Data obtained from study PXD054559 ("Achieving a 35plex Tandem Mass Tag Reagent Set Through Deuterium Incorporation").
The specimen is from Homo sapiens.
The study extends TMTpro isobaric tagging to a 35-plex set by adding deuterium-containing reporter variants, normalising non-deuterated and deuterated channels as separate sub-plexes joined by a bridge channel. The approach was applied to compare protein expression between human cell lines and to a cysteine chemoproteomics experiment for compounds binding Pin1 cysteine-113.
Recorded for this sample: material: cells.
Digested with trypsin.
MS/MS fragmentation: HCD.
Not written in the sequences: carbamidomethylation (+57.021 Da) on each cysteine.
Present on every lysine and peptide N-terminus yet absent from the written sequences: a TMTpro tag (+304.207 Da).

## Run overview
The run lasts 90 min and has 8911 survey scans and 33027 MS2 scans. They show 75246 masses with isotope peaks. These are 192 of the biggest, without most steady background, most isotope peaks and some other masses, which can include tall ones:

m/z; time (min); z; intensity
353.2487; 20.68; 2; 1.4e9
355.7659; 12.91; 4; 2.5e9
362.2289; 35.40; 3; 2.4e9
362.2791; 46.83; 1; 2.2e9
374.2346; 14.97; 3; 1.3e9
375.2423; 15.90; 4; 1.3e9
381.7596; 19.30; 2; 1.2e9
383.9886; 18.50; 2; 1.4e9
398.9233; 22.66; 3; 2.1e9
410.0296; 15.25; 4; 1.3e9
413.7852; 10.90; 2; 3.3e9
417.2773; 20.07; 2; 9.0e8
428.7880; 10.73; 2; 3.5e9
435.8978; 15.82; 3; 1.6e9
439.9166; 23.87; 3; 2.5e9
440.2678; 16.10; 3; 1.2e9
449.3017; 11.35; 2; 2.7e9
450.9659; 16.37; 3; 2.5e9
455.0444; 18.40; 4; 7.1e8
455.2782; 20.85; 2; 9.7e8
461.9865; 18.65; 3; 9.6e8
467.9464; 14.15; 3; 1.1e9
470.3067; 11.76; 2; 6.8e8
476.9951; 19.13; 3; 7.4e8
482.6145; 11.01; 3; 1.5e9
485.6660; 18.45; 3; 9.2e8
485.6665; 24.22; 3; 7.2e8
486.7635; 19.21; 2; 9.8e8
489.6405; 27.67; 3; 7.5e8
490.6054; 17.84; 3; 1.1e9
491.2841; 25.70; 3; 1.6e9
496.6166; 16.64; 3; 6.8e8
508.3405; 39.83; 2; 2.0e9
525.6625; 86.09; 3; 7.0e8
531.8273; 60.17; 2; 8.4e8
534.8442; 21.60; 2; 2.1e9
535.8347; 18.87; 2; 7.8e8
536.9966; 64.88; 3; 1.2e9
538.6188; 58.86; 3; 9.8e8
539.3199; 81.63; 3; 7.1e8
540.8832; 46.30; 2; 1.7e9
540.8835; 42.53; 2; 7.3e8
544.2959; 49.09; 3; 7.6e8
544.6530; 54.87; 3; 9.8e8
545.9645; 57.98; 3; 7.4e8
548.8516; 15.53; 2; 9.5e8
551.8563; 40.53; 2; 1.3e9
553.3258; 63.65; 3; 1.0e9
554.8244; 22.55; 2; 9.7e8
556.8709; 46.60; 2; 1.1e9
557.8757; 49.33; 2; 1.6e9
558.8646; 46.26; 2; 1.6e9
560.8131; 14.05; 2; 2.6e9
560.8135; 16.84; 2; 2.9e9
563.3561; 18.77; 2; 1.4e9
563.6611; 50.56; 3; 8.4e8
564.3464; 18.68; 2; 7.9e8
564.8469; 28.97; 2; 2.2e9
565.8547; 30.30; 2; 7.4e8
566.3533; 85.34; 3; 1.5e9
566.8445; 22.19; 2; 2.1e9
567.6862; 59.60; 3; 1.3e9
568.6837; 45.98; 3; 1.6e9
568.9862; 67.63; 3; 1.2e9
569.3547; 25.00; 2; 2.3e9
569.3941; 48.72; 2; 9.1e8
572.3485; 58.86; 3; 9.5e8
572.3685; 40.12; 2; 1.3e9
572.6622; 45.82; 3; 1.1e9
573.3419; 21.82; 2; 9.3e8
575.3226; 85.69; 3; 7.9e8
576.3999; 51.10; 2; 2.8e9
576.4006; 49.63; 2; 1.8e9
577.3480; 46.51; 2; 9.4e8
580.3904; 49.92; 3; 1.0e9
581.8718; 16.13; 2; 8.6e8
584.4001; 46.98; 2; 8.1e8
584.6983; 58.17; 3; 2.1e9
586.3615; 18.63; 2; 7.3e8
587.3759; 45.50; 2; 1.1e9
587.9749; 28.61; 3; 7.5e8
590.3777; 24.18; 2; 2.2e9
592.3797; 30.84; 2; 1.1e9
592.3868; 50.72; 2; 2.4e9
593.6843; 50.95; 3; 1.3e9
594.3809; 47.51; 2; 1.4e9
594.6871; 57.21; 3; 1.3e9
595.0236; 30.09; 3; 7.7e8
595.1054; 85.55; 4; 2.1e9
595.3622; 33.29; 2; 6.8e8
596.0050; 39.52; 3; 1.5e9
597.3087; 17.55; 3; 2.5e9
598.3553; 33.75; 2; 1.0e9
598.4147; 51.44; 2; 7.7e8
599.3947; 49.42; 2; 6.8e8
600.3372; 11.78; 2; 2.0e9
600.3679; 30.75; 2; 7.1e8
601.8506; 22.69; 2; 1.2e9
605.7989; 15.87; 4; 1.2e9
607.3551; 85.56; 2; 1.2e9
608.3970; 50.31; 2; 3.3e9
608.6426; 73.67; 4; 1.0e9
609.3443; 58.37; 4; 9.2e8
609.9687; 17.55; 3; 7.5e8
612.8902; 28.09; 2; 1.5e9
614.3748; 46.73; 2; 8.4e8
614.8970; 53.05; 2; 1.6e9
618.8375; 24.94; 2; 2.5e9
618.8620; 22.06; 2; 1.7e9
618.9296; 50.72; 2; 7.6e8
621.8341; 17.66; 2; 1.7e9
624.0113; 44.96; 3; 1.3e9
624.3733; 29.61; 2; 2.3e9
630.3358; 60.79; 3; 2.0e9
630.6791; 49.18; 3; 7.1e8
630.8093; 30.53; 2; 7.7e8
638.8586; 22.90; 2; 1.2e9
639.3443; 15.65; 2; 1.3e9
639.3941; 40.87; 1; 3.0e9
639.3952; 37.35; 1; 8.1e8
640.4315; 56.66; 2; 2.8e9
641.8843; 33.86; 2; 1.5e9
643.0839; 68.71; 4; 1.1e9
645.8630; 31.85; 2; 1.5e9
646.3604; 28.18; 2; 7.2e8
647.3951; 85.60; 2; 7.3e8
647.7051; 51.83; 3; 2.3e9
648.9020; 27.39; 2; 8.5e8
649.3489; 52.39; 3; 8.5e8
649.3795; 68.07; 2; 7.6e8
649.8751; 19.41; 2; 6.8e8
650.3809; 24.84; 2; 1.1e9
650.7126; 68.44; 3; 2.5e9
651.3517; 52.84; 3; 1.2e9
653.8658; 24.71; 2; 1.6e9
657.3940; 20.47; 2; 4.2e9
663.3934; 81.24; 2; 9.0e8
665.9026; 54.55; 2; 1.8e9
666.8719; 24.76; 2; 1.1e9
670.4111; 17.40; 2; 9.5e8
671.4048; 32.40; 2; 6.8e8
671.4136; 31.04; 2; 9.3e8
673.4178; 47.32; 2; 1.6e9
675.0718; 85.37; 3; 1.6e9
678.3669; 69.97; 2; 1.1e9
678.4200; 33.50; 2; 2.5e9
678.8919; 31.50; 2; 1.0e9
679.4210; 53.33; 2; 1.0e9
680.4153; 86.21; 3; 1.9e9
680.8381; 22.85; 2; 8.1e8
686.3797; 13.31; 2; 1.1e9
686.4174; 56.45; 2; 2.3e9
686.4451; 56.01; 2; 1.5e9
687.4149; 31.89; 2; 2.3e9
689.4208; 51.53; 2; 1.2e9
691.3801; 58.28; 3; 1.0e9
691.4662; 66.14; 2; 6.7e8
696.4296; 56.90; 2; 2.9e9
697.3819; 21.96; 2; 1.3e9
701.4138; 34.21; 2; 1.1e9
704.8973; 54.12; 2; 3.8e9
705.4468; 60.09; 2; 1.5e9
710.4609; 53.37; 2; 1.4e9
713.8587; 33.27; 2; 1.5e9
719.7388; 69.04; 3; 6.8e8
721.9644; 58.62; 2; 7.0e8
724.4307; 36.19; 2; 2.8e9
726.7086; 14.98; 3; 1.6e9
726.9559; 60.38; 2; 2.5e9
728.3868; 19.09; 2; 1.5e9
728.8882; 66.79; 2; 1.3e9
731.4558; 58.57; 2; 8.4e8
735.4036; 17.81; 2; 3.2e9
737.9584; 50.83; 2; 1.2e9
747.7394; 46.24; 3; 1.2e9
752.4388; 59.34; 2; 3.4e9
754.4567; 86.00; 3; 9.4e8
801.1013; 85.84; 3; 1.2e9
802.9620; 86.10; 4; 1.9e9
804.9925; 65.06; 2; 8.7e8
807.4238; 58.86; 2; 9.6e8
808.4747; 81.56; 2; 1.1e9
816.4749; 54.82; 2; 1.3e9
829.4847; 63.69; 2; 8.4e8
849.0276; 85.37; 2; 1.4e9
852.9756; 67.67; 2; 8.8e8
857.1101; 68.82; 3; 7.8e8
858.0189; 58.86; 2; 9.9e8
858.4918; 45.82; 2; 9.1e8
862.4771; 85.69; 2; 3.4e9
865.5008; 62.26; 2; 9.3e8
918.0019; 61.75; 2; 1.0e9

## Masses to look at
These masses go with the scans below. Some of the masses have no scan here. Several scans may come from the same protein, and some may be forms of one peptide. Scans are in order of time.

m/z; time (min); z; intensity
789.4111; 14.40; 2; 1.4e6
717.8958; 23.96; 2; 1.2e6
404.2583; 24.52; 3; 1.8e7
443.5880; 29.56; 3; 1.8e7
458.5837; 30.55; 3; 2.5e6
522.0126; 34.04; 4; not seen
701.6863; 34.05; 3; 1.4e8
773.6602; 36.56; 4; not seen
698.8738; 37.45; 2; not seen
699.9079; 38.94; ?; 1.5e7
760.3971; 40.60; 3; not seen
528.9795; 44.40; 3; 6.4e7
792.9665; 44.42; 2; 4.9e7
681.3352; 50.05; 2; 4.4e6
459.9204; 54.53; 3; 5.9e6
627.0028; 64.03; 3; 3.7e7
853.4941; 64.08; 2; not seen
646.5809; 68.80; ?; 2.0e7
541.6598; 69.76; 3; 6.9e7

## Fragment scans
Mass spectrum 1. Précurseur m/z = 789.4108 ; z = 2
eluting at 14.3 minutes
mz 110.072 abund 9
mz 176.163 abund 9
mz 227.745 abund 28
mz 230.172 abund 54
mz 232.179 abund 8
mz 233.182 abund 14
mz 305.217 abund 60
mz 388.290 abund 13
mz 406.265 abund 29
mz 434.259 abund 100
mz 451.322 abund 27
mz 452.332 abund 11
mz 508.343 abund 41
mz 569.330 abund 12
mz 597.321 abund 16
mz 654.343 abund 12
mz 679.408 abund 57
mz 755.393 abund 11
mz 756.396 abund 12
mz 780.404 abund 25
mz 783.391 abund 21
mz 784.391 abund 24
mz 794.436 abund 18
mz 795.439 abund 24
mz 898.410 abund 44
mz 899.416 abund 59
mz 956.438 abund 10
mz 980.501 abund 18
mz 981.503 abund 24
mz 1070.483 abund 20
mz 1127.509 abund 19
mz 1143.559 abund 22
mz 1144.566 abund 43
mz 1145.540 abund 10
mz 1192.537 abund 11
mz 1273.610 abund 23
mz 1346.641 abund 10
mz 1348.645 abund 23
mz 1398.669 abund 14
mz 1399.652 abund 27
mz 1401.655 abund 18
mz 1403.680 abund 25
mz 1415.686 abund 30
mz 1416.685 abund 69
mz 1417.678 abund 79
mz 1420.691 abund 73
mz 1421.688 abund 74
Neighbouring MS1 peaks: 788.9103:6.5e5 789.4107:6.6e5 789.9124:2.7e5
Potential peptides:
* EYGEDGNGK isolated at M+1 [0.99]
Fragment ions:
  451.322 y1
  508.343 y2
  679.408 y4
  794.436 y5
  980.501 y7
  1143.559 y8
  434.259 b1
  597.321 b2
  654.343 b3
  783.391 b4
  898.410 b5
  406.265 a1
  569.330 a2
  755.393 a4
  780.404 p-17(2+)
  305.217 intact tag
  756.396 a4 13C
  784.391 b4 13C
  795.439 y5 13C
  899.416 b5 13C
  981.503 y7 13C
  1144.566 y8 13C

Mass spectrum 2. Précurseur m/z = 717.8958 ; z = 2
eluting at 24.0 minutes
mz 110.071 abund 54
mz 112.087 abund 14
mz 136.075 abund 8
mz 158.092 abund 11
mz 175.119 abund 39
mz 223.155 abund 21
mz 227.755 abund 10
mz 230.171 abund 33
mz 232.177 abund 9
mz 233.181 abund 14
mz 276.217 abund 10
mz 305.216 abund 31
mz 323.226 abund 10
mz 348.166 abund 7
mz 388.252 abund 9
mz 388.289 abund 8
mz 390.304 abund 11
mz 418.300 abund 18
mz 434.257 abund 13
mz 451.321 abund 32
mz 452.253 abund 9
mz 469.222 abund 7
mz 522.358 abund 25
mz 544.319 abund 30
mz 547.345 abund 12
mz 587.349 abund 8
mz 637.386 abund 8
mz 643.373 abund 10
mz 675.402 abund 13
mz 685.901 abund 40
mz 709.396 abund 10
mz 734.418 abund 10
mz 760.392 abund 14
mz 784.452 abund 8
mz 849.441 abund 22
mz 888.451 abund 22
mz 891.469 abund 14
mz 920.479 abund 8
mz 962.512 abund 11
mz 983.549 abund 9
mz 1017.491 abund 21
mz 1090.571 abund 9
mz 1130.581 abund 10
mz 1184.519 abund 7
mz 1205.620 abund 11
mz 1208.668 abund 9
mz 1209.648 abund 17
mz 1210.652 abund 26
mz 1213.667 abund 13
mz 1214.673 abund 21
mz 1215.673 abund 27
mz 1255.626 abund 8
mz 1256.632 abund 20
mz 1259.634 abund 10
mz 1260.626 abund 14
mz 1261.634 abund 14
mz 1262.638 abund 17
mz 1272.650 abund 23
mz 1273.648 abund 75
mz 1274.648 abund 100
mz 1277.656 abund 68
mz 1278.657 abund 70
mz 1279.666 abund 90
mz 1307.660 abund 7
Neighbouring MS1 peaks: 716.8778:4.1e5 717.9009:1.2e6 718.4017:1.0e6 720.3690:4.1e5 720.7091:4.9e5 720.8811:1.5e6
Potential peptides:
* LEQSEAQLGR [0.99]
Fragment ions:
  175.119 y1
  544.319 y5
  760.392 y7
  888.451 y8
  1017.491 y9
  418.300 b1
  547.345 b2
  675.402 b3
  891.469 b5
  962.512 b6
  1090.571 b7
  158.092 y1-17
  390.304 a1
  709.396 p-17(2+)
  112.087 immonium R-17
  305.216 intact tag

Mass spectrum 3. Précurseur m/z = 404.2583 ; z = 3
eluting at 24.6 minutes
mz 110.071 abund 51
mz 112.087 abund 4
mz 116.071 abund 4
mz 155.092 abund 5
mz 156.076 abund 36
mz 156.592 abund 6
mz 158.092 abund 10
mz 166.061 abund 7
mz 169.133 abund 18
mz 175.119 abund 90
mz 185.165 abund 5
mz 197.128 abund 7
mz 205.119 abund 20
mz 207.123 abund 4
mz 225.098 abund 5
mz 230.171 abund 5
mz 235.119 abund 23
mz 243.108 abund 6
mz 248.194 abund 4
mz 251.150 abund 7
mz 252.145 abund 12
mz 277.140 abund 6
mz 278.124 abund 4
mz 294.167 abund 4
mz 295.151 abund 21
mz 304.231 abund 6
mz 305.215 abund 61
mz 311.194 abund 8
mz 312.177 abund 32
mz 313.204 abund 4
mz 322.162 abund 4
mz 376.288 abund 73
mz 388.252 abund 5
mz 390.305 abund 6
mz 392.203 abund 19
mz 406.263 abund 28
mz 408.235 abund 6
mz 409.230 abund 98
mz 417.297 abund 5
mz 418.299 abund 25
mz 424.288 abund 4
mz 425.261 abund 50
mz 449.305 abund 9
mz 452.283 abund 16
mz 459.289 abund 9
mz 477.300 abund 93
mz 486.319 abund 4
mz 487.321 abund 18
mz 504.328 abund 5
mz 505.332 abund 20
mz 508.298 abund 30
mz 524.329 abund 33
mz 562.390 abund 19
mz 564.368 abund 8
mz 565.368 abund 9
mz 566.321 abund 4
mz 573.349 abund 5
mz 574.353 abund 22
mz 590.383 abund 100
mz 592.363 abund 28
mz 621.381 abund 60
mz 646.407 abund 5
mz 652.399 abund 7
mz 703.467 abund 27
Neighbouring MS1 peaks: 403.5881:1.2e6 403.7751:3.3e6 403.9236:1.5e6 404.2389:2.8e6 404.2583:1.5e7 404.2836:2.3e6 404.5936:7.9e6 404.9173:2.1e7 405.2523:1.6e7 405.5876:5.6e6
Potential peptides:
* TAIIVPHR [0.99]
Fragment ions:
  175.119 y1
  312.177 y2
  156.592 y2(2+)
  409.230 y3
  205.119 y3(2+)
  508.298 y4
  621.381 y5
  311.194 y5(2+)
  406.263 b1
  477.300 b2
  590.383 b3
  703.467 b4
  158.092 y1-17
  294.167 y2-18
  295.151 y2-17
  392.203 y3-17
  459.289 b2-18
  449.305 a2
  562.390 a3
  169.133 VP-28 internal
  197.128 VP internal
  207.123 PH-28 internal
  235.119 PH internal
  110.071 immonium H
  112.087 immonium R-17
  305.215 intact tag

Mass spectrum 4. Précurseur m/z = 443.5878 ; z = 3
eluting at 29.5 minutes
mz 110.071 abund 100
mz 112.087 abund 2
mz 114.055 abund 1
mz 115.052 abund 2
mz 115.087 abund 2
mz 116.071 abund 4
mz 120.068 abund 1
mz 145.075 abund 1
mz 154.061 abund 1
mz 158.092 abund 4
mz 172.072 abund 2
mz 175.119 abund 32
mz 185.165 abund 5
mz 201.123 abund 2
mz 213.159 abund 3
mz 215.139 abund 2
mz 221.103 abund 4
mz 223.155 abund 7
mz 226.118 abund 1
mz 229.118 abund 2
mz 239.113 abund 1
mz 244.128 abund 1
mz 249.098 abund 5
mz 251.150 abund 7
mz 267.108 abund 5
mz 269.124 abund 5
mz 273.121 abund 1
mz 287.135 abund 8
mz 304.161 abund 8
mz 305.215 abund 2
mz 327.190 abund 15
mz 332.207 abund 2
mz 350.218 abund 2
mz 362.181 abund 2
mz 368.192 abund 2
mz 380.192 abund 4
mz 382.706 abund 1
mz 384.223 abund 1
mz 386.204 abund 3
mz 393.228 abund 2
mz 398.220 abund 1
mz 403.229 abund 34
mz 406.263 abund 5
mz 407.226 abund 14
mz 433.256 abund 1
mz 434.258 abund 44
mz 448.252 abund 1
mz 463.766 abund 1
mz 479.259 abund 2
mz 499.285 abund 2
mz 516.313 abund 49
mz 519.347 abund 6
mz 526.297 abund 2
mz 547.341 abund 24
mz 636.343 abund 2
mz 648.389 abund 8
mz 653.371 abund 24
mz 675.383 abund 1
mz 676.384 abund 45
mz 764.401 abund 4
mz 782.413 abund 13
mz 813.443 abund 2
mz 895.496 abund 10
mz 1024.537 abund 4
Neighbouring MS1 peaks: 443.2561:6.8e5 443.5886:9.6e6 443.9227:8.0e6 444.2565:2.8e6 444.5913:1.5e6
Potential peptides:
* EIEHLVER [0.99]
Fragment ions:
  175.119 y1
  304.161 y2
  403.229 y3
  516.313 y4
  653.371 y5
  327.190 y5(2+)
  782.413 y6
  895.496 y7
  448.252 y7(2+)
  434.258 b1
  547.341 b2
  676.384 b3
  813.443 b4
  407.226 b4(2+)
  463.766 b5(2+)
  158.092 y1-17
  287.135 y2-17
  386.204 y3-17
  499.285 y4-17
  636.343 y5-17
  764.401 y6-18
  382.706 y6-18(2+)
  398.220 b4-18(2+)
  406.263 a1
  519.347 a2
  648.389 a3
  185.165 LV-28 internal
  201.123 VE-28 internal
  213.159 LV internal
  223.155 HL-28 internal
  229.118 VE internal
  239.113 EH-28 internal
  249.098 EH-18 internal
  251.150 HL internal
  267.108 EH internal
  350.218 HLV internal
  362.181 IEH-18 internal
  380.192 IEH internal
  479.259 EHLV internal
  110.071 immonium H
  112.087 immonium R-17
  305.215 intact tag

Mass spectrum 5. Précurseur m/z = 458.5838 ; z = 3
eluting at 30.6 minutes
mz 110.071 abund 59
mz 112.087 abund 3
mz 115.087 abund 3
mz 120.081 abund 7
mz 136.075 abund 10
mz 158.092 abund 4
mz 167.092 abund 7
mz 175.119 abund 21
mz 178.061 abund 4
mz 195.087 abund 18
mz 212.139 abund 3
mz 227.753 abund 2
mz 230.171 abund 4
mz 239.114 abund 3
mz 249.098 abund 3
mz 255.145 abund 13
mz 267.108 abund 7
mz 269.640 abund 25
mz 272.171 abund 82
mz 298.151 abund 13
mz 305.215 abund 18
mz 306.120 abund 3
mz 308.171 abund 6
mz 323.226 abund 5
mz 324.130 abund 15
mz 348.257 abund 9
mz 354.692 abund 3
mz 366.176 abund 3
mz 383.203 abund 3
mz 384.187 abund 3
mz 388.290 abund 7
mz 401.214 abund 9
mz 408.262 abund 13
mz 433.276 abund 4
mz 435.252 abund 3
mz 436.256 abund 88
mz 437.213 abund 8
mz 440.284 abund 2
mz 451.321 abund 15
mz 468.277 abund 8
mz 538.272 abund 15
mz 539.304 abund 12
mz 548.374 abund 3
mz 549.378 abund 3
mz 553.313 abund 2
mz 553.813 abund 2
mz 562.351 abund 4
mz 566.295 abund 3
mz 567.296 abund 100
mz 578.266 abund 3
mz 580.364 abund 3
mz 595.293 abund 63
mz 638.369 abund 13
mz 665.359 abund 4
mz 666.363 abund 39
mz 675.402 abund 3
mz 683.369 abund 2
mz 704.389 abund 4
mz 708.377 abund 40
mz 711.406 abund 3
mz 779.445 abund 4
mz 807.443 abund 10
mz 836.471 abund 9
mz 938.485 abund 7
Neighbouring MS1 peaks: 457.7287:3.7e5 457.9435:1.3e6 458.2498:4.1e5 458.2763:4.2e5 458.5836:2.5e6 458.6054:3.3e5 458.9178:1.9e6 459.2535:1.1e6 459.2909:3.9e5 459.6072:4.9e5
Potential peptides:
* MMVLGHEPR [0.99]
Fragment ions:
  175.119 y1
  272.171 y2
  401.214 y3
  538.272 y4
  269.640 y4(2+)
  595.293 y5
  298.151 y5(2+)
  708.377 y6
  354.692 y6(2+)
  807.443 y7
  938.485 y8
  436.256 b1
  567.296 b2
  666.363 b3
  779.445 b4
  836.471 b5
  158.092 y1-17
  255.145 y2-17
  383.203 y3-18
  384.187 y3-17
  578.266 y5-17
  408.262 a1
  539.304 a2
  638.369 a3
  167.092 GH-28 internal
  195.087 GH internal
  239.114 HE-28 internal
  249.098 HE-18 internal
  267.108 HE internal
  306.120 GHE-18 internal
  308.171 LGH internal
  324.130 GHE internal
  437.213 LGHE internal
  110.071 immonium H
  112.087 immonium R-17
  305.215 intact tag

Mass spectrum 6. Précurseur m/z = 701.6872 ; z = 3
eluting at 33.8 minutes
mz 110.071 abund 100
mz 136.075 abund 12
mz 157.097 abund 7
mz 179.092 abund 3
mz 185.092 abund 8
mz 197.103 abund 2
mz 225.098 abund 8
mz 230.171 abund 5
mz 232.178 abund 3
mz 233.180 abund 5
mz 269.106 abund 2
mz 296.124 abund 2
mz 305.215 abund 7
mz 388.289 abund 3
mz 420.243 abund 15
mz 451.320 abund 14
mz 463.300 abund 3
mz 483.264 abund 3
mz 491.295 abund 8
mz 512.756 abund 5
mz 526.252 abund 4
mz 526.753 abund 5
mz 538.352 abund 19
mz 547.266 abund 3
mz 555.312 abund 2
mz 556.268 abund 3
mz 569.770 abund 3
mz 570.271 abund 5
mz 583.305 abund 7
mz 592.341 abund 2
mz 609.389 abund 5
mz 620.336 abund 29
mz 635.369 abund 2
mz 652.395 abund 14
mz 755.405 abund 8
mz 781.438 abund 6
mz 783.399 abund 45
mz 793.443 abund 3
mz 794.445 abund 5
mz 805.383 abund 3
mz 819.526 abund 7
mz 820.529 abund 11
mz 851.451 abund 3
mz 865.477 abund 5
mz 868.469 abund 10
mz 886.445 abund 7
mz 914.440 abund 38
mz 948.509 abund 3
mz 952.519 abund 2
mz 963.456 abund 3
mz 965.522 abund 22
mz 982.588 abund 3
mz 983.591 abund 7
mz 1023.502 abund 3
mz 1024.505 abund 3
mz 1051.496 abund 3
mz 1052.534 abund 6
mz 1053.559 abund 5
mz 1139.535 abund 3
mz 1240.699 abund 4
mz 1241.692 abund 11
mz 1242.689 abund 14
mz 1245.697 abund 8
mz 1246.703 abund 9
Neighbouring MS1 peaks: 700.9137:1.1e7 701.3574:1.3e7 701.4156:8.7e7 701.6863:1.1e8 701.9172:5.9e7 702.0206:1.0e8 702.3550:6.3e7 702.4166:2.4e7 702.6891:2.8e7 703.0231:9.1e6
Potential peptides:
* WEYMHSPSENSK [0.99]
Fragment ions:
  451.320 y1
  538.352 y2
  652.395 y3
  781.438 y4
  868.469 y5
  965.522 y6
  483.264 y6(2+)
  491.295 b1
  620.336 b2
  783.399 b3
  914.440 b4
  1051.496 b5
  526.252 b5(2+)
  569.770 b6(2+)
  635.369 y3-17
  463.300 a1
  592.341 a2
  755.405 a3
  886.445 a4
  1023.502 a5
  157.097 SP-28 internal
  185.092 SP internal
  197.103 HS-28 internal
  225.098 HS internal
  269.106 MH internal
  110.071 immonium H
  136.075 immonium Y
  305.215 intact tag
  1024.505 a5 13C

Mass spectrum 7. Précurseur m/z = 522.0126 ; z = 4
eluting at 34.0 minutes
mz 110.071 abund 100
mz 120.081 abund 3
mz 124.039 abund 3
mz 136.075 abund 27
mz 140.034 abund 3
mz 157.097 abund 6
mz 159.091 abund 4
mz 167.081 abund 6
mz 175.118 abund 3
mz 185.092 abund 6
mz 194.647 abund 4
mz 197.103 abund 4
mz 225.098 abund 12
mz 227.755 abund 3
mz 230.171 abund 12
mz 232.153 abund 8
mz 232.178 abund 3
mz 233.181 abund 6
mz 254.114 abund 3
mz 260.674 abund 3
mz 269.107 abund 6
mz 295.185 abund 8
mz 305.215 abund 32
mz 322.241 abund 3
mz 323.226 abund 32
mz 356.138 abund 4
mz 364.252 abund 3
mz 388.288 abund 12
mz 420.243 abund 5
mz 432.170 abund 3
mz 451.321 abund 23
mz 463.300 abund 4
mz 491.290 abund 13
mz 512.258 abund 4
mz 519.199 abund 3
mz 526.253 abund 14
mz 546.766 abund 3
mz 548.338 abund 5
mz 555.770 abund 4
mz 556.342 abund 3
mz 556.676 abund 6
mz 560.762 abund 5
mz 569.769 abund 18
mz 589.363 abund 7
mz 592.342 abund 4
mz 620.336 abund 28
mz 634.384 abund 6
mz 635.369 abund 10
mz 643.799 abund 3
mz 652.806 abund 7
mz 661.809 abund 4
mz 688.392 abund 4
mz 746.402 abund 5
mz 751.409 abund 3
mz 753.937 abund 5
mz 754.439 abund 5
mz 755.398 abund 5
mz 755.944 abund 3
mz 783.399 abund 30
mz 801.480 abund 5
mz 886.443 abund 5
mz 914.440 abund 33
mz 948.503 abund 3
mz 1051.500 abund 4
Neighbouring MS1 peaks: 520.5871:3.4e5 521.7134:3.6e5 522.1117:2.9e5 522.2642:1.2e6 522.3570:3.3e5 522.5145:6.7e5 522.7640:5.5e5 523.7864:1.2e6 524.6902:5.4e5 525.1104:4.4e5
Potential peptides:
* WEYMHSPSENS(-h2o)K [0.50]
* WEYMHSPS(-h2o)ENSK [0.15]
* WEYMHS(-h2o)PSENSK [0.10]
* WEYMHSPSE(-h2o)NSK [0.10]
The fragments leave the site open.
Fragment ions under the best match:
  451.321 y1
  260.674 y2(2+)
  634.384 y3
  491.290 b1
  620.336 b2
  783.399 b3
  914.440 b4
  1051.500 b5
  526.253 b5(2+)
  569.769 b6(2+)
  661.809 b8(2+)
  746.402 y4-17
  560.762 b6-18(2+)
  652.806 b8-18(2+)
  463.300 a1
  592.342 a2
  755.398 a3
  886.443 a4
  157.097 SP-28 internal
  167.081 SP-18 internal
  185.092 SP internal
  197.103 HS-28 internal
  225.098 HS internal
  269.107 MH internal
  356.138 MHS internal
  432.170 YMH internal
  519.199 YMHS internal
  110.071 immonium H
  136.075 immonium Y
  159.091 immonium W
  305.215 intact tag

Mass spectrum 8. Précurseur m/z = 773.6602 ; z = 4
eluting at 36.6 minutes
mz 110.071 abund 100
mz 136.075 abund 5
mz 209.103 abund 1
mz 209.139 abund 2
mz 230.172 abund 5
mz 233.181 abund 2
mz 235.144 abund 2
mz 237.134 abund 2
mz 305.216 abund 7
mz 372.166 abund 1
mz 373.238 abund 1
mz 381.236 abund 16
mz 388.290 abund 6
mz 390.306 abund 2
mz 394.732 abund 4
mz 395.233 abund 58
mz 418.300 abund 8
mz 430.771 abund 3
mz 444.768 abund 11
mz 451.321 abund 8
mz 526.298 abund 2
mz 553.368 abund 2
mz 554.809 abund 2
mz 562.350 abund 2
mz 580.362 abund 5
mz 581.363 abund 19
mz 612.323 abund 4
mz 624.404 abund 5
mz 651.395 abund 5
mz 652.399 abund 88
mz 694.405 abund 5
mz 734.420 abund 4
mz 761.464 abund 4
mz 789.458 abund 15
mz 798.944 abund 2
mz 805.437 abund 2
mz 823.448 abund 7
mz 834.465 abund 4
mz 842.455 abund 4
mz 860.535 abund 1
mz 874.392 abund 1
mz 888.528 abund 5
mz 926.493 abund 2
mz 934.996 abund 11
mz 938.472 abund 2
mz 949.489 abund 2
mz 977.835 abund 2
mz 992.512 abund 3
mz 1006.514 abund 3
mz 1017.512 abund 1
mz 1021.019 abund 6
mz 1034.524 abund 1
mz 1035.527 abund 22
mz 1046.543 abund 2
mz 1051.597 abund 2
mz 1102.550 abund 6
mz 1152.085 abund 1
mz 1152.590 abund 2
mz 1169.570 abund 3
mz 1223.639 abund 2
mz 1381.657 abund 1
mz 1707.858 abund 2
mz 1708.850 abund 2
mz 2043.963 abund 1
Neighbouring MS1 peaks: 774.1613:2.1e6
Potential peptides:
* LYAHVYGN(deam)GQSEKPDENEK [0.99]
Fragment ions:
  451.321 y1
  580.362 y2
  694.405 y3
  823.448 y4
  938.472 y5
  1035.527 y6
  734.420 y7(2+)
  798.944 y8(2+)
  842.455 y9(2+)
  934.996 y11(2+)
  992.512 y12(2+)
  1021.019 y13(2+)
  1102.550 y14(2+)
  1152.085 y15(2+)
  418.300 b1
  581.363 b2
  652.399 b3
  789.458 b4
  395.233 b4(2+)
  888.528 b5
  444.768 b5(2+)
  1051.597 b6
  526.298 b6(2+)
  554.809 b7(2+)
  1223.639 b8
  612.323 b8(2+)
  562.350 y2-18
  805.437 y4-18
  1017.512 y6-18
  390.306 a1
  553.368 a2
  624.404 a3
  761.464 a4
  860.535 a5
  209.103 AH internal
  209.139 HV-28 internal
  237.134 HV internal
  372.166 YAH internal
  110.071 immonium H
  136.075 immonium Y
  305.216 intact tag
  1152.590 y15(2+) 13C

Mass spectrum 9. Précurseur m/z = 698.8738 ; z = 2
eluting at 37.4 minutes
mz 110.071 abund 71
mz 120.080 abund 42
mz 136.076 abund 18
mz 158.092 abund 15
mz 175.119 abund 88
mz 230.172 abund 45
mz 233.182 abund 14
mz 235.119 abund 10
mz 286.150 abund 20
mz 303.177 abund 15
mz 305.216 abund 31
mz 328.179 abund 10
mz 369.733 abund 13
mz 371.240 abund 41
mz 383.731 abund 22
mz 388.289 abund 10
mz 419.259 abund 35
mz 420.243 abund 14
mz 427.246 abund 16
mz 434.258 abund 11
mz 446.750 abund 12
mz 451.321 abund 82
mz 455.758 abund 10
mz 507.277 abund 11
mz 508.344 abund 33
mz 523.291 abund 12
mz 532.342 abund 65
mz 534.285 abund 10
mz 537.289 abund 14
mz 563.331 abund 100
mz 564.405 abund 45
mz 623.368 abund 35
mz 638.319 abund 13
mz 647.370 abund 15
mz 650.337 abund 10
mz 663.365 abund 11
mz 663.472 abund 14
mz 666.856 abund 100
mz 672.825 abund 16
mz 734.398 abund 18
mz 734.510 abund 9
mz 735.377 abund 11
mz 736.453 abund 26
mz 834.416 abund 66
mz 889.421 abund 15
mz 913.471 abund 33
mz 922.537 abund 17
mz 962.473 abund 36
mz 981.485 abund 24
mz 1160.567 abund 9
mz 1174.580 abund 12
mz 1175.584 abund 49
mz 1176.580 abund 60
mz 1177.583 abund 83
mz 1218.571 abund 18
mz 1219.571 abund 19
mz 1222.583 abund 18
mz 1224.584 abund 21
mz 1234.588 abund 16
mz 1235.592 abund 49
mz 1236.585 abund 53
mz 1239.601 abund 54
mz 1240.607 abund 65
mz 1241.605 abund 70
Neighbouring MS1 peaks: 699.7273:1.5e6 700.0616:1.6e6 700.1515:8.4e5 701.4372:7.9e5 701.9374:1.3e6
Potential peptides:
* EEVGDFIQR [0.99]
Fragment ions:
  175.119 y1
  303.177 y2
  563.331 y4
  735.377 y6
  434.258 b1
  834.416 b5
  981.485 b6
  158.092 y1-17
  286.150 y2-17
  120.080 immonium F
  305.216 intact tag

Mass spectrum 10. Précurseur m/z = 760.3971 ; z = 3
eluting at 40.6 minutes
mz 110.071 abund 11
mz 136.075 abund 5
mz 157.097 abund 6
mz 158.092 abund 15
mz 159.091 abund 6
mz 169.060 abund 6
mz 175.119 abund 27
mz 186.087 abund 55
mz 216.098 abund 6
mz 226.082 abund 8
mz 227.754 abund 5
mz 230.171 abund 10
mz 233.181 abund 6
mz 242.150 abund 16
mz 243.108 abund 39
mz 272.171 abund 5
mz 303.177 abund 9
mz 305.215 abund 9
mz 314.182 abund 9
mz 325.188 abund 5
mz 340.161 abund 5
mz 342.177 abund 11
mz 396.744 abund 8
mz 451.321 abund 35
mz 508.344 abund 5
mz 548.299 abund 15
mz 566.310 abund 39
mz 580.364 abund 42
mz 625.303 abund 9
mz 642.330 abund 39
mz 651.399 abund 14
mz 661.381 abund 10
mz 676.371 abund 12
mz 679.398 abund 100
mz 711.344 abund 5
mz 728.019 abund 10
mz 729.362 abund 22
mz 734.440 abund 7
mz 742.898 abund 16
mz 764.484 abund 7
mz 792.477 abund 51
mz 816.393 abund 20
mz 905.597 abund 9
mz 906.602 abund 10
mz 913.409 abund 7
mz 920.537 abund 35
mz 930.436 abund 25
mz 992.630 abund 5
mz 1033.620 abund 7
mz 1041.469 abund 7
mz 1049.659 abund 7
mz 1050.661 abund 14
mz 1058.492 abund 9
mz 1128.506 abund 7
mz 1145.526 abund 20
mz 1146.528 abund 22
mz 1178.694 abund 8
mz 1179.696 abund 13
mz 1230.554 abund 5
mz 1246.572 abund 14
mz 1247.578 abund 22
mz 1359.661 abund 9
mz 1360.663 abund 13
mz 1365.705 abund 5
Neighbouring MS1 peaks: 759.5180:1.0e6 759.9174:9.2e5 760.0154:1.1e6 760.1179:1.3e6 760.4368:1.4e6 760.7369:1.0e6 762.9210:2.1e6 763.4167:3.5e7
Potential peptides:
* SSSLIQLTSQNSSPNQQR [0.90]
Fragment ions:
  175.119 y1
  303.177 y2
  642.330 y5
  729.362 y6
  816.393 y7
  930.436 y8
  1058.492 y9
  1145.526 y10
  1246.572 y11
  1359.661 y12
  566.310 b3
  679.398 b4
  792.477 b5
  920.537 b6
  1033.620 b7
  158.092 y1-17
  625.303 y5-17
  913.409 y8-17
  1041.469 y9-17
  1128.506 y10-17
  548.299 b3-18
  661.381 b4-18
  651.399 a4
  764.484 a5
  216.098 SQ internal
  242.150 IQ internal
  243.108 QN internal
  340.161 PNQ internal
  305.215 intact tag
  1146.528 y10 13C
  1360.663 y12 13C

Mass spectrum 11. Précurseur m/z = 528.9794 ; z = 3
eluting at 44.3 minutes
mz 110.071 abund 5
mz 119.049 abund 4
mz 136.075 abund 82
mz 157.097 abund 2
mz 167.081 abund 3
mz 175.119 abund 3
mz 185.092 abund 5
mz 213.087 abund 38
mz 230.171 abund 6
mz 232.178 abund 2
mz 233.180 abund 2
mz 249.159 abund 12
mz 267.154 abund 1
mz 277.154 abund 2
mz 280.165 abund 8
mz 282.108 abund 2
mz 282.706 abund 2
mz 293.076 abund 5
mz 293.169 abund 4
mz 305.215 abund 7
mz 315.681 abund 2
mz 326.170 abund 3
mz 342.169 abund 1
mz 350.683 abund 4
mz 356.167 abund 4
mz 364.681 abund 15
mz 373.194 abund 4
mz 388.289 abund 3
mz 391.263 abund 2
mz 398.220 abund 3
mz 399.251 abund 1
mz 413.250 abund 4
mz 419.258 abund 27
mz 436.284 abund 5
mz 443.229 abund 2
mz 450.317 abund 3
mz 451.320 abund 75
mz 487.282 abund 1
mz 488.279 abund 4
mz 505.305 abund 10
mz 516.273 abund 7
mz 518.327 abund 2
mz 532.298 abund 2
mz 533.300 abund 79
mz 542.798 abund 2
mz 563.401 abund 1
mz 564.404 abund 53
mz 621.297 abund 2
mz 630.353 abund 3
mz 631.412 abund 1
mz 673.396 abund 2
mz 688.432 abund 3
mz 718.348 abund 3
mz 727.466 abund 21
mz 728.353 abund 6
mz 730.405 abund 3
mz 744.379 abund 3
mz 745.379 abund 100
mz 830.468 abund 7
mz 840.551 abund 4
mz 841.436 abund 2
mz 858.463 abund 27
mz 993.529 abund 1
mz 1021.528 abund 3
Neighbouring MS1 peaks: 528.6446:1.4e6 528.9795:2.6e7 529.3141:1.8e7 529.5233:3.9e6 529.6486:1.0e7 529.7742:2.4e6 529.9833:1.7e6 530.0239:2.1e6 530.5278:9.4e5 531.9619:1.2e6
Potential peptides:
* NNPDLYLK [0.99]
Fragment ions:
  451.320 y1
  564.404 y2
  282.706 y2(2+)
  727.466 y3
  840.551 y4
  419.258 b1
  533.300 b2
  630.353 b3
  745.379 b4
  858.463 b5
  1021.528 b6
  516.273 b2-17
  728.353 b4-17
  841.436 b5-17
  391.263 a1
  505.305 a2
  830.468 a5
  993.529 a6
  185.092 PD-28 internal
  213.087 PD internal
  249.159 LY-28 internal
  277.154 LY internal
  326.170 PDL internal
  136.075 immonium Y
  305.215 intact tag

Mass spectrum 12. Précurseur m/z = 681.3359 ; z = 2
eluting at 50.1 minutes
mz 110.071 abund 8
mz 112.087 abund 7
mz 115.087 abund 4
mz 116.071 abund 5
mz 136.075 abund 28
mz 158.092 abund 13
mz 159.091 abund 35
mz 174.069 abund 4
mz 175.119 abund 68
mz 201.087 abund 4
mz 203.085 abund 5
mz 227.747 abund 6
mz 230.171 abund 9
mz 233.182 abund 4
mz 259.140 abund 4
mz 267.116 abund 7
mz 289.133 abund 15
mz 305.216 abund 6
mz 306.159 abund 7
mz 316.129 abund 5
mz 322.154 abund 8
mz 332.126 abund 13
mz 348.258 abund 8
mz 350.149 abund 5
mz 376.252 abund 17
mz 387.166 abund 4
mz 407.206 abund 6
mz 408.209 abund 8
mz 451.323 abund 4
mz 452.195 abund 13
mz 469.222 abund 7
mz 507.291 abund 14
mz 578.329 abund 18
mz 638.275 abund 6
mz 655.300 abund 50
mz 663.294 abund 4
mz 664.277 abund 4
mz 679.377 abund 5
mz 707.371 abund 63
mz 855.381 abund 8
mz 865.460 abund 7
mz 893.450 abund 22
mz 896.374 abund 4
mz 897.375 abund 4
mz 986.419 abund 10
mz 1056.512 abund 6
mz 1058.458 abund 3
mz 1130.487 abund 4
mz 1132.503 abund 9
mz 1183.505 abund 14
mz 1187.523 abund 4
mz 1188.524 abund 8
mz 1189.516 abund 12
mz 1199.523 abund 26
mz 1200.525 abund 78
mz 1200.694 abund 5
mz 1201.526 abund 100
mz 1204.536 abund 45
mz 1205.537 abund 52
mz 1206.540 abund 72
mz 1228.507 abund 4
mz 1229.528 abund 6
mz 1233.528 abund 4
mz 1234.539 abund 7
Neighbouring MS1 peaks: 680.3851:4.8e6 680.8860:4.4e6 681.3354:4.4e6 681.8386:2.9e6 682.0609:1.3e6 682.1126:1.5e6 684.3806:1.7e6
Potential peptides:
* AMAEWYMR [0.99]
Fragment ions:
  175.119 y1
  306.159 y2
  469.222 y3
  655.300 y4
  855.381 y6
  986.419 y7
  376.252 b1
  507.291 b2
  578.329 b3
  707.371 b4
  893.450 b5
  1056.512 b6
  158.092 y1-17
  289.133 y2-17
  452.195 y3-17
  638.275 y4-17
  348.258 a1
  679.377 a4
  865.460 a5
  201.087 AE internal
  203.085 MA internal
  316.129 EW internal
  322.154 WY-28 internal
  332.126 MAE internal
  350.149 WY internal
  387.166 AEW internal
  112.087 immonium R-17
  136.075 immonium Y
  159.091 immonium W
  305.216 intact tag

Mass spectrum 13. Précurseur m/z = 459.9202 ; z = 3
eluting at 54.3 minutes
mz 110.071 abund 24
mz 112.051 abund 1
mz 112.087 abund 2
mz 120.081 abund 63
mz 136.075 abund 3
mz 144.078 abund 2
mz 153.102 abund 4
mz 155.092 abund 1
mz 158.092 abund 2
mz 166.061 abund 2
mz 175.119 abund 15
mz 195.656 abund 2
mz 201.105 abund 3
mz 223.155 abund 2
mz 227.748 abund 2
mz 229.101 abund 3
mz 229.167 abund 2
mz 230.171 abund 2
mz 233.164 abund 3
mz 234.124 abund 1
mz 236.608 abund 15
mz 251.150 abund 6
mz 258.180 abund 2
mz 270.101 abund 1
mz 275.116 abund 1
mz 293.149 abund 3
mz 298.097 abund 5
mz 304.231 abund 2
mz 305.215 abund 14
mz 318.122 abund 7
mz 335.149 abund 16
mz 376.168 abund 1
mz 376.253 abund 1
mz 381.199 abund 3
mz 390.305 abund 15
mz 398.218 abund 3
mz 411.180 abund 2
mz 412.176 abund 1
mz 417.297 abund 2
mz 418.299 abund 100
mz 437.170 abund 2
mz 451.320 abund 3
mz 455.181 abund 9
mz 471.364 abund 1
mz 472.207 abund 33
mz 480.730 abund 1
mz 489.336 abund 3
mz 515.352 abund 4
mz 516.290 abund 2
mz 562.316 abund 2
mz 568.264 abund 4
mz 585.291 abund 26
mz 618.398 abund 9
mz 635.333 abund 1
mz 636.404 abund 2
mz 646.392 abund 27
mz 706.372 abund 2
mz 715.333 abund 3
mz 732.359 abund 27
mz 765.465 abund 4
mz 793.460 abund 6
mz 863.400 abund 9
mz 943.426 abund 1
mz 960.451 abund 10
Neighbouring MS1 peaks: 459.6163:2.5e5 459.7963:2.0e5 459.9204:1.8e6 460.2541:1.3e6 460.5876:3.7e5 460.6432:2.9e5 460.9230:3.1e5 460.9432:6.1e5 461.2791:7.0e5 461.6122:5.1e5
Potential peptides:
* LPMFLHCR [0.99]
Fragment ions:
  175.119 y1
  335.149 y2
  472.207 y3
  236.608 y3(2+)
  585.291 y4
  293.149 y4(2+)
  732.359 y5
  863.400 y6
  960.451 y7
  480.730 y7(2+)
  418.299 b1
  515.352 b2
  646.392 b3
  793.460 b4
  158.092 y1-17
  318.122 y2-17
  455.181 y3-17
  568.264 y4-17
  715.333 y5-17
  943.426 y7-17
  390.305 a1
  618.398 a3
  765.465 a4
  201.105 PM-28 internal
  223.155 LH-28 internal
  229.101 PM internal
  251.150 LH internal
  270.101 HC-28 internal
  298.097 HC internal
  376.168 PMF internal
  398.218 FLH internal
  411.180 LHC internal
  110.071 immonium H
  112.087 immonium R-17
  120.081 immonium F
  305.215 intact tag

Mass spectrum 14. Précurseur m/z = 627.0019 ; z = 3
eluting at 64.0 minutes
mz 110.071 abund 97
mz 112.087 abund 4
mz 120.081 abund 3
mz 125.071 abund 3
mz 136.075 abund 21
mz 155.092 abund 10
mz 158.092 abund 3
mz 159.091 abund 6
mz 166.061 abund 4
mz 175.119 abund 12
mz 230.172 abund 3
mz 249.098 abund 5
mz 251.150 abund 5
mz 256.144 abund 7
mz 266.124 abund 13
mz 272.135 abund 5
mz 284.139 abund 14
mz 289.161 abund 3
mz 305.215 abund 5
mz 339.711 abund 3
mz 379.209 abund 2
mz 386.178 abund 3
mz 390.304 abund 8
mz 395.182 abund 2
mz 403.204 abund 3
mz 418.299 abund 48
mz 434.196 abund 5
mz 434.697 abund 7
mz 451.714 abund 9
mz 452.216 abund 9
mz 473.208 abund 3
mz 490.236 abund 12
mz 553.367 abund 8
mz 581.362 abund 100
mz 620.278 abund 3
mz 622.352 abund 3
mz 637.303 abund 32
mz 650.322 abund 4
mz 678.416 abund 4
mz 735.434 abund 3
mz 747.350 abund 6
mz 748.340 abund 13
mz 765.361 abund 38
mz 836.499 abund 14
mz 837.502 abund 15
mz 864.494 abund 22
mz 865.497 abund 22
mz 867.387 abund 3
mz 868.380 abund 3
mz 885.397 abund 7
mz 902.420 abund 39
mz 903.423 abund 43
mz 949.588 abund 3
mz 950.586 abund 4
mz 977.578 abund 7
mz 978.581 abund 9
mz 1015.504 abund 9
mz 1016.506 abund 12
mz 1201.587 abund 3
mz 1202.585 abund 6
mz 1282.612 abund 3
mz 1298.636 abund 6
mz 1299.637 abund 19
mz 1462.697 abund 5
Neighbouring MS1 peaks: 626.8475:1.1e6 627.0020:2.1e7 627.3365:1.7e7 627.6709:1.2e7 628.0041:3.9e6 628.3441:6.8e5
Potential peptides:
* LYPWIHQFSNNR [0.99]
Fragment ions:
  175.119 y1
  289.161 y2
  403.204 y3
  490.236 y4
  637.303 y5
  765.361 y6
  902.420 y7
  451.714 y7(2+)
  1015.504 y8
  1201.587 y9
  1298.636 y10
  418.299 b1
  581.362 b2
  678.416 b3
  864.494 b4
  977.578 b5
  158.092 y1-17
  272.135 y2-17
  386.178 y3-17
  473.208 y4-17
  620.278 y5-17
  747.350 y6-18
  748.340 y6-17
  885.397 y7-17
  390.304 a1
  553.367 a2
  836.499 a4
  949.588 a5
  251.150 IH internal
  256.144 PW-28 internal
  266.124 HQ internal
  284.139 PW internal
  379.209 IHQ internal
  110.071 immonium H
  112.087 immonium R-17
  120.081 immonium F
  136.075 immonium Y
  159.091 immonium W
  305.215 intact tag
  452.216 y7(2+) 13C
  837.502 a4 13C
  865.497 b4 13C
  903.423 y7 13C

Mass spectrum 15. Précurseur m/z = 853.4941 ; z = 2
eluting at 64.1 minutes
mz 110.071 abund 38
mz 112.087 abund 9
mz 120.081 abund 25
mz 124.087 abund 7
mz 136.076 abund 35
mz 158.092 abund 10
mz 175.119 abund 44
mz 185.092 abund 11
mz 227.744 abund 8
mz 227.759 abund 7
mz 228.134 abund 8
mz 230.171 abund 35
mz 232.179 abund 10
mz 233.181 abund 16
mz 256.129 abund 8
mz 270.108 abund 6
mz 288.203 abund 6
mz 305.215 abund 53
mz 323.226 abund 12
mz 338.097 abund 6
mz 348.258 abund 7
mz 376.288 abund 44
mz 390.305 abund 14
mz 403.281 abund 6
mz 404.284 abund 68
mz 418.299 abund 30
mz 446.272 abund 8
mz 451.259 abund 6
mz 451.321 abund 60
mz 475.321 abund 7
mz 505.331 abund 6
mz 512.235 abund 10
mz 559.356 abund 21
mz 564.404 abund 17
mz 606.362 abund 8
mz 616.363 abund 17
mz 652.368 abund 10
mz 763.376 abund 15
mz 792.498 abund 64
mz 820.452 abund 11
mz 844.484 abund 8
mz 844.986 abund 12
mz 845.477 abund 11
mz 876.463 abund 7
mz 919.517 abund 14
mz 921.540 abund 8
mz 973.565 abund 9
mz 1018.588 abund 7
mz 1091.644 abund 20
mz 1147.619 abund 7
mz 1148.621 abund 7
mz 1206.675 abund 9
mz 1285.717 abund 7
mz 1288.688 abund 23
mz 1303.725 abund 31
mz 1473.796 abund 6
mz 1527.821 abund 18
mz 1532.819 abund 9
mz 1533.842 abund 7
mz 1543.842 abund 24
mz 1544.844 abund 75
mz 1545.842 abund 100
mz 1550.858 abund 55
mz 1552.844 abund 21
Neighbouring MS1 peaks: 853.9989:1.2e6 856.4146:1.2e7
Potential peptides:
* LSNNSVVEIASLR [0.99]
Fragment ions:
  175.119 y1
  288.203 y2
  446.272 y4
  559.356 y5
  973.565 y9
  1288.688 y12
  418.299 b1
  505.331 b2
  820.452 b5
  919.517 b6
  1018.588 b7
  1147.619 b8
  158.092 y1-17
  390.305 a1
  844.484 p-18(2+)
  844.986 p-17(2+)
  112.087 immonium R-17
  305.215 intact tag
  1148.621 b8 13C

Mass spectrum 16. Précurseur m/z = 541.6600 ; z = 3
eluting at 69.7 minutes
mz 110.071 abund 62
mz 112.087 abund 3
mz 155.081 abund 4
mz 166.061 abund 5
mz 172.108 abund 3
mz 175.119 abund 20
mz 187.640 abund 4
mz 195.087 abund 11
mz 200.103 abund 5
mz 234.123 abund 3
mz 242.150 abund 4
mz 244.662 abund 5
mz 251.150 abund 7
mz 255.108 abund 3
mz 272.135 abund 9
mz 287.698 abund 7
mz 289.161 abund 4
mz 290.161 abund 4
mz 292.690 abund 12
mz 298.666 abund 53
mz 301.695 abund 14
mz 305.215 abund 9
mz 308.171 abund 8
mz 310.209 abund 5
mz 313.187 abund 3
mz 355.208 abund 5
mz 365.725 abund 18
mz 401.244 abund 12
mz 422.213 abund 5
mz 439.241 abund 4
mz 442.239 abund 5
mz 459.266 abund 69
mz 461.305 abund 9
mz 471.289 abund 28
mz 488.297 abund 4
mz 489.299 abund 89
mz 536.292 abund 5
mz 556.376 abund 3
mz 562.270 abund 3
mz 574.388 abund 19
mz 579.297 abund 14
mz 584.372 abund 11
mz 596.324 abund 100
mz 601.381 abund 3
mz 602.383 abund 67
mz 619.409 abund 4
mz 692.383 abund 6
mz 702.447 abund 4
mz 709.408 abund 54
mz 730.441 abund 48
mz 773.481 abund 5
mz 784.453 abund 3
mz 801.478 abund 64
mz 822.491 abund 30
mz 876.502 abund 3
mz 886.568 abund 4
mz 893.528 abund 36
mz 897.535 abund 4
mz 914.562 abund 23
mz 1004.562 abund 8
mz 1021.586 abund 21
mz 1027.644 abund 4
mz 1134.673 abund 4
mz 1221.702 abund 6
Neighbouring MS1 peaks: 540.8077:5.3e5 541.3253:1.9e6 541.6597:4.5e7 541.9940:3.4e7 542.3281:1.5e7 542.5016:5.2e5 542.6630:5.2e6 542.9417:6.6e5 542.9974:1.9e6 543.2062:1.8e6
Potential peptides:
* PSIQALIHGLNR [0.99]
Fragment ions:
  175.119 y1
  289.161 y2
  459.266 y4
  596.324 y5
  298.666 y5(2+)
  709.408 y6
  355.208 y6(2+)
  822.491 y7
  893.528 y8
  1021.586 y9
  1134.673 y10
  1221.702 y11
  489.299 b2
  602.383 b3
  730.441 b4
  801.478 b5
  914.562 b6
  1027.644 b7
  272.135 y2-17
  442.239 y4-17
  579.297 y5-17
  692.383 y6-17
  876.502 y8-17
  1004.562 y9-17
  471.289 b2-18
  584.372 b3-18
  784.453 b5-17
  897.535 b6-17
  461.305 a2
  574.388 a3
  702.447 a4
  773.481 a5
  886.568 a6
  172.108 QA-28 internal
  195.087 HG internal
  200.103 QA internal
  242.150 IQ internal
  251.150 IH internal
  308.171 IHG internal
  313.187 IQA internal
  422.213 HGLN internal
  110.071 immonium H
  112.087 immonium R-17
  305.215 intact tag

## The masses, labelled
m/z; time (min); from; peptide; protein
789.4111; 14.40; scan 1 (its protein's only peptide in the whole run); EYGEDGNGK isolated at M+1; CARNMT1 (rests on one peptide)
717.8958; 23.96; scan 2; LEQSEAQLGR; COPS5
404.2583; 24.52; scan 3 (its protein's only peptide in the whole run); TAIIVPHR; B4GALT3 (rests on one peptide)
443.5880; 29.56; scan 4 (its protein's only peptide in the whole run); EIEHLVER; KIF18A (rests on one peptide)
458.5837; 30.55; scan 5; MMVLGHEPR; PSMD14
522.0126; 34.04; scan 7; WEYMHSPSENS(-h2o)K (site uncertain); CPOX
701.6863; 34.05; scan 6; WEYMHSPSENSK; CPOX
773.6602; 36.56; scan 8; LYAHVYGN(deam)GQSEKPDENEK; TTC27
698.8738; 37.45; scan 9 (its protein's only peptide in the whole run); EEVGDFIQR; CHD1L (rests on one peptide)
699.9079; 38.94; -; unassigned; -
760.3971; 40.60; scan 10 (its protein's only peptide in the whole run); SSSLIQLTSQNSSPNQQR; CPSF4 (rests on one peptide)
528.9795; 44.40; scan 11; NNPDLYLK; TATDN1
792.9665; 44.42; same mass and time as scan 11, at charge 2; NNPDLYLK; TATDN1
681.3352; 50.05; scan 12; AMAEWYMR; CNOT1
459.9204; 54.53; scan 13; LPMFLHCR; TATDN1
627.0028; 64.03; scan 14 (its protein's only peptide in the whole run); LYPWIHQFSNNR; CARNMT1 (rests on one peptide)
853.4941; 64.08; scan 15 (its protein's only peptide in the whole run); LSNNSVVEIASLR; MCRS1 (rests on one peptide)
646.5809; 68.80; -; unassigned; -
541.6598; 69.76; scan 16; PSIQALIHGLNR; PSMD14

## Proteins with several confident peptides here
- Scans 1 and 14: 2 peptides of Carnosine N-methyltransferase (CARNMT1, Q8N4J0). These scans cover residues 138-146 and 253-264 of its 409 residues.
- Scans 5 and 16: 2 peptides of 26S proteasome non-ATPase regulatory subunit 14 (PSMD14, O00487). These scans cover residues 167-175 and 187-198 of its 310 residues.
- Scans 11 and 13: 2 peptides of Deoxyribonuclease TATDN1 (TATDN1, Q6P1N9). These scans cover residues 87-94 and 144-151 of its 297 residues.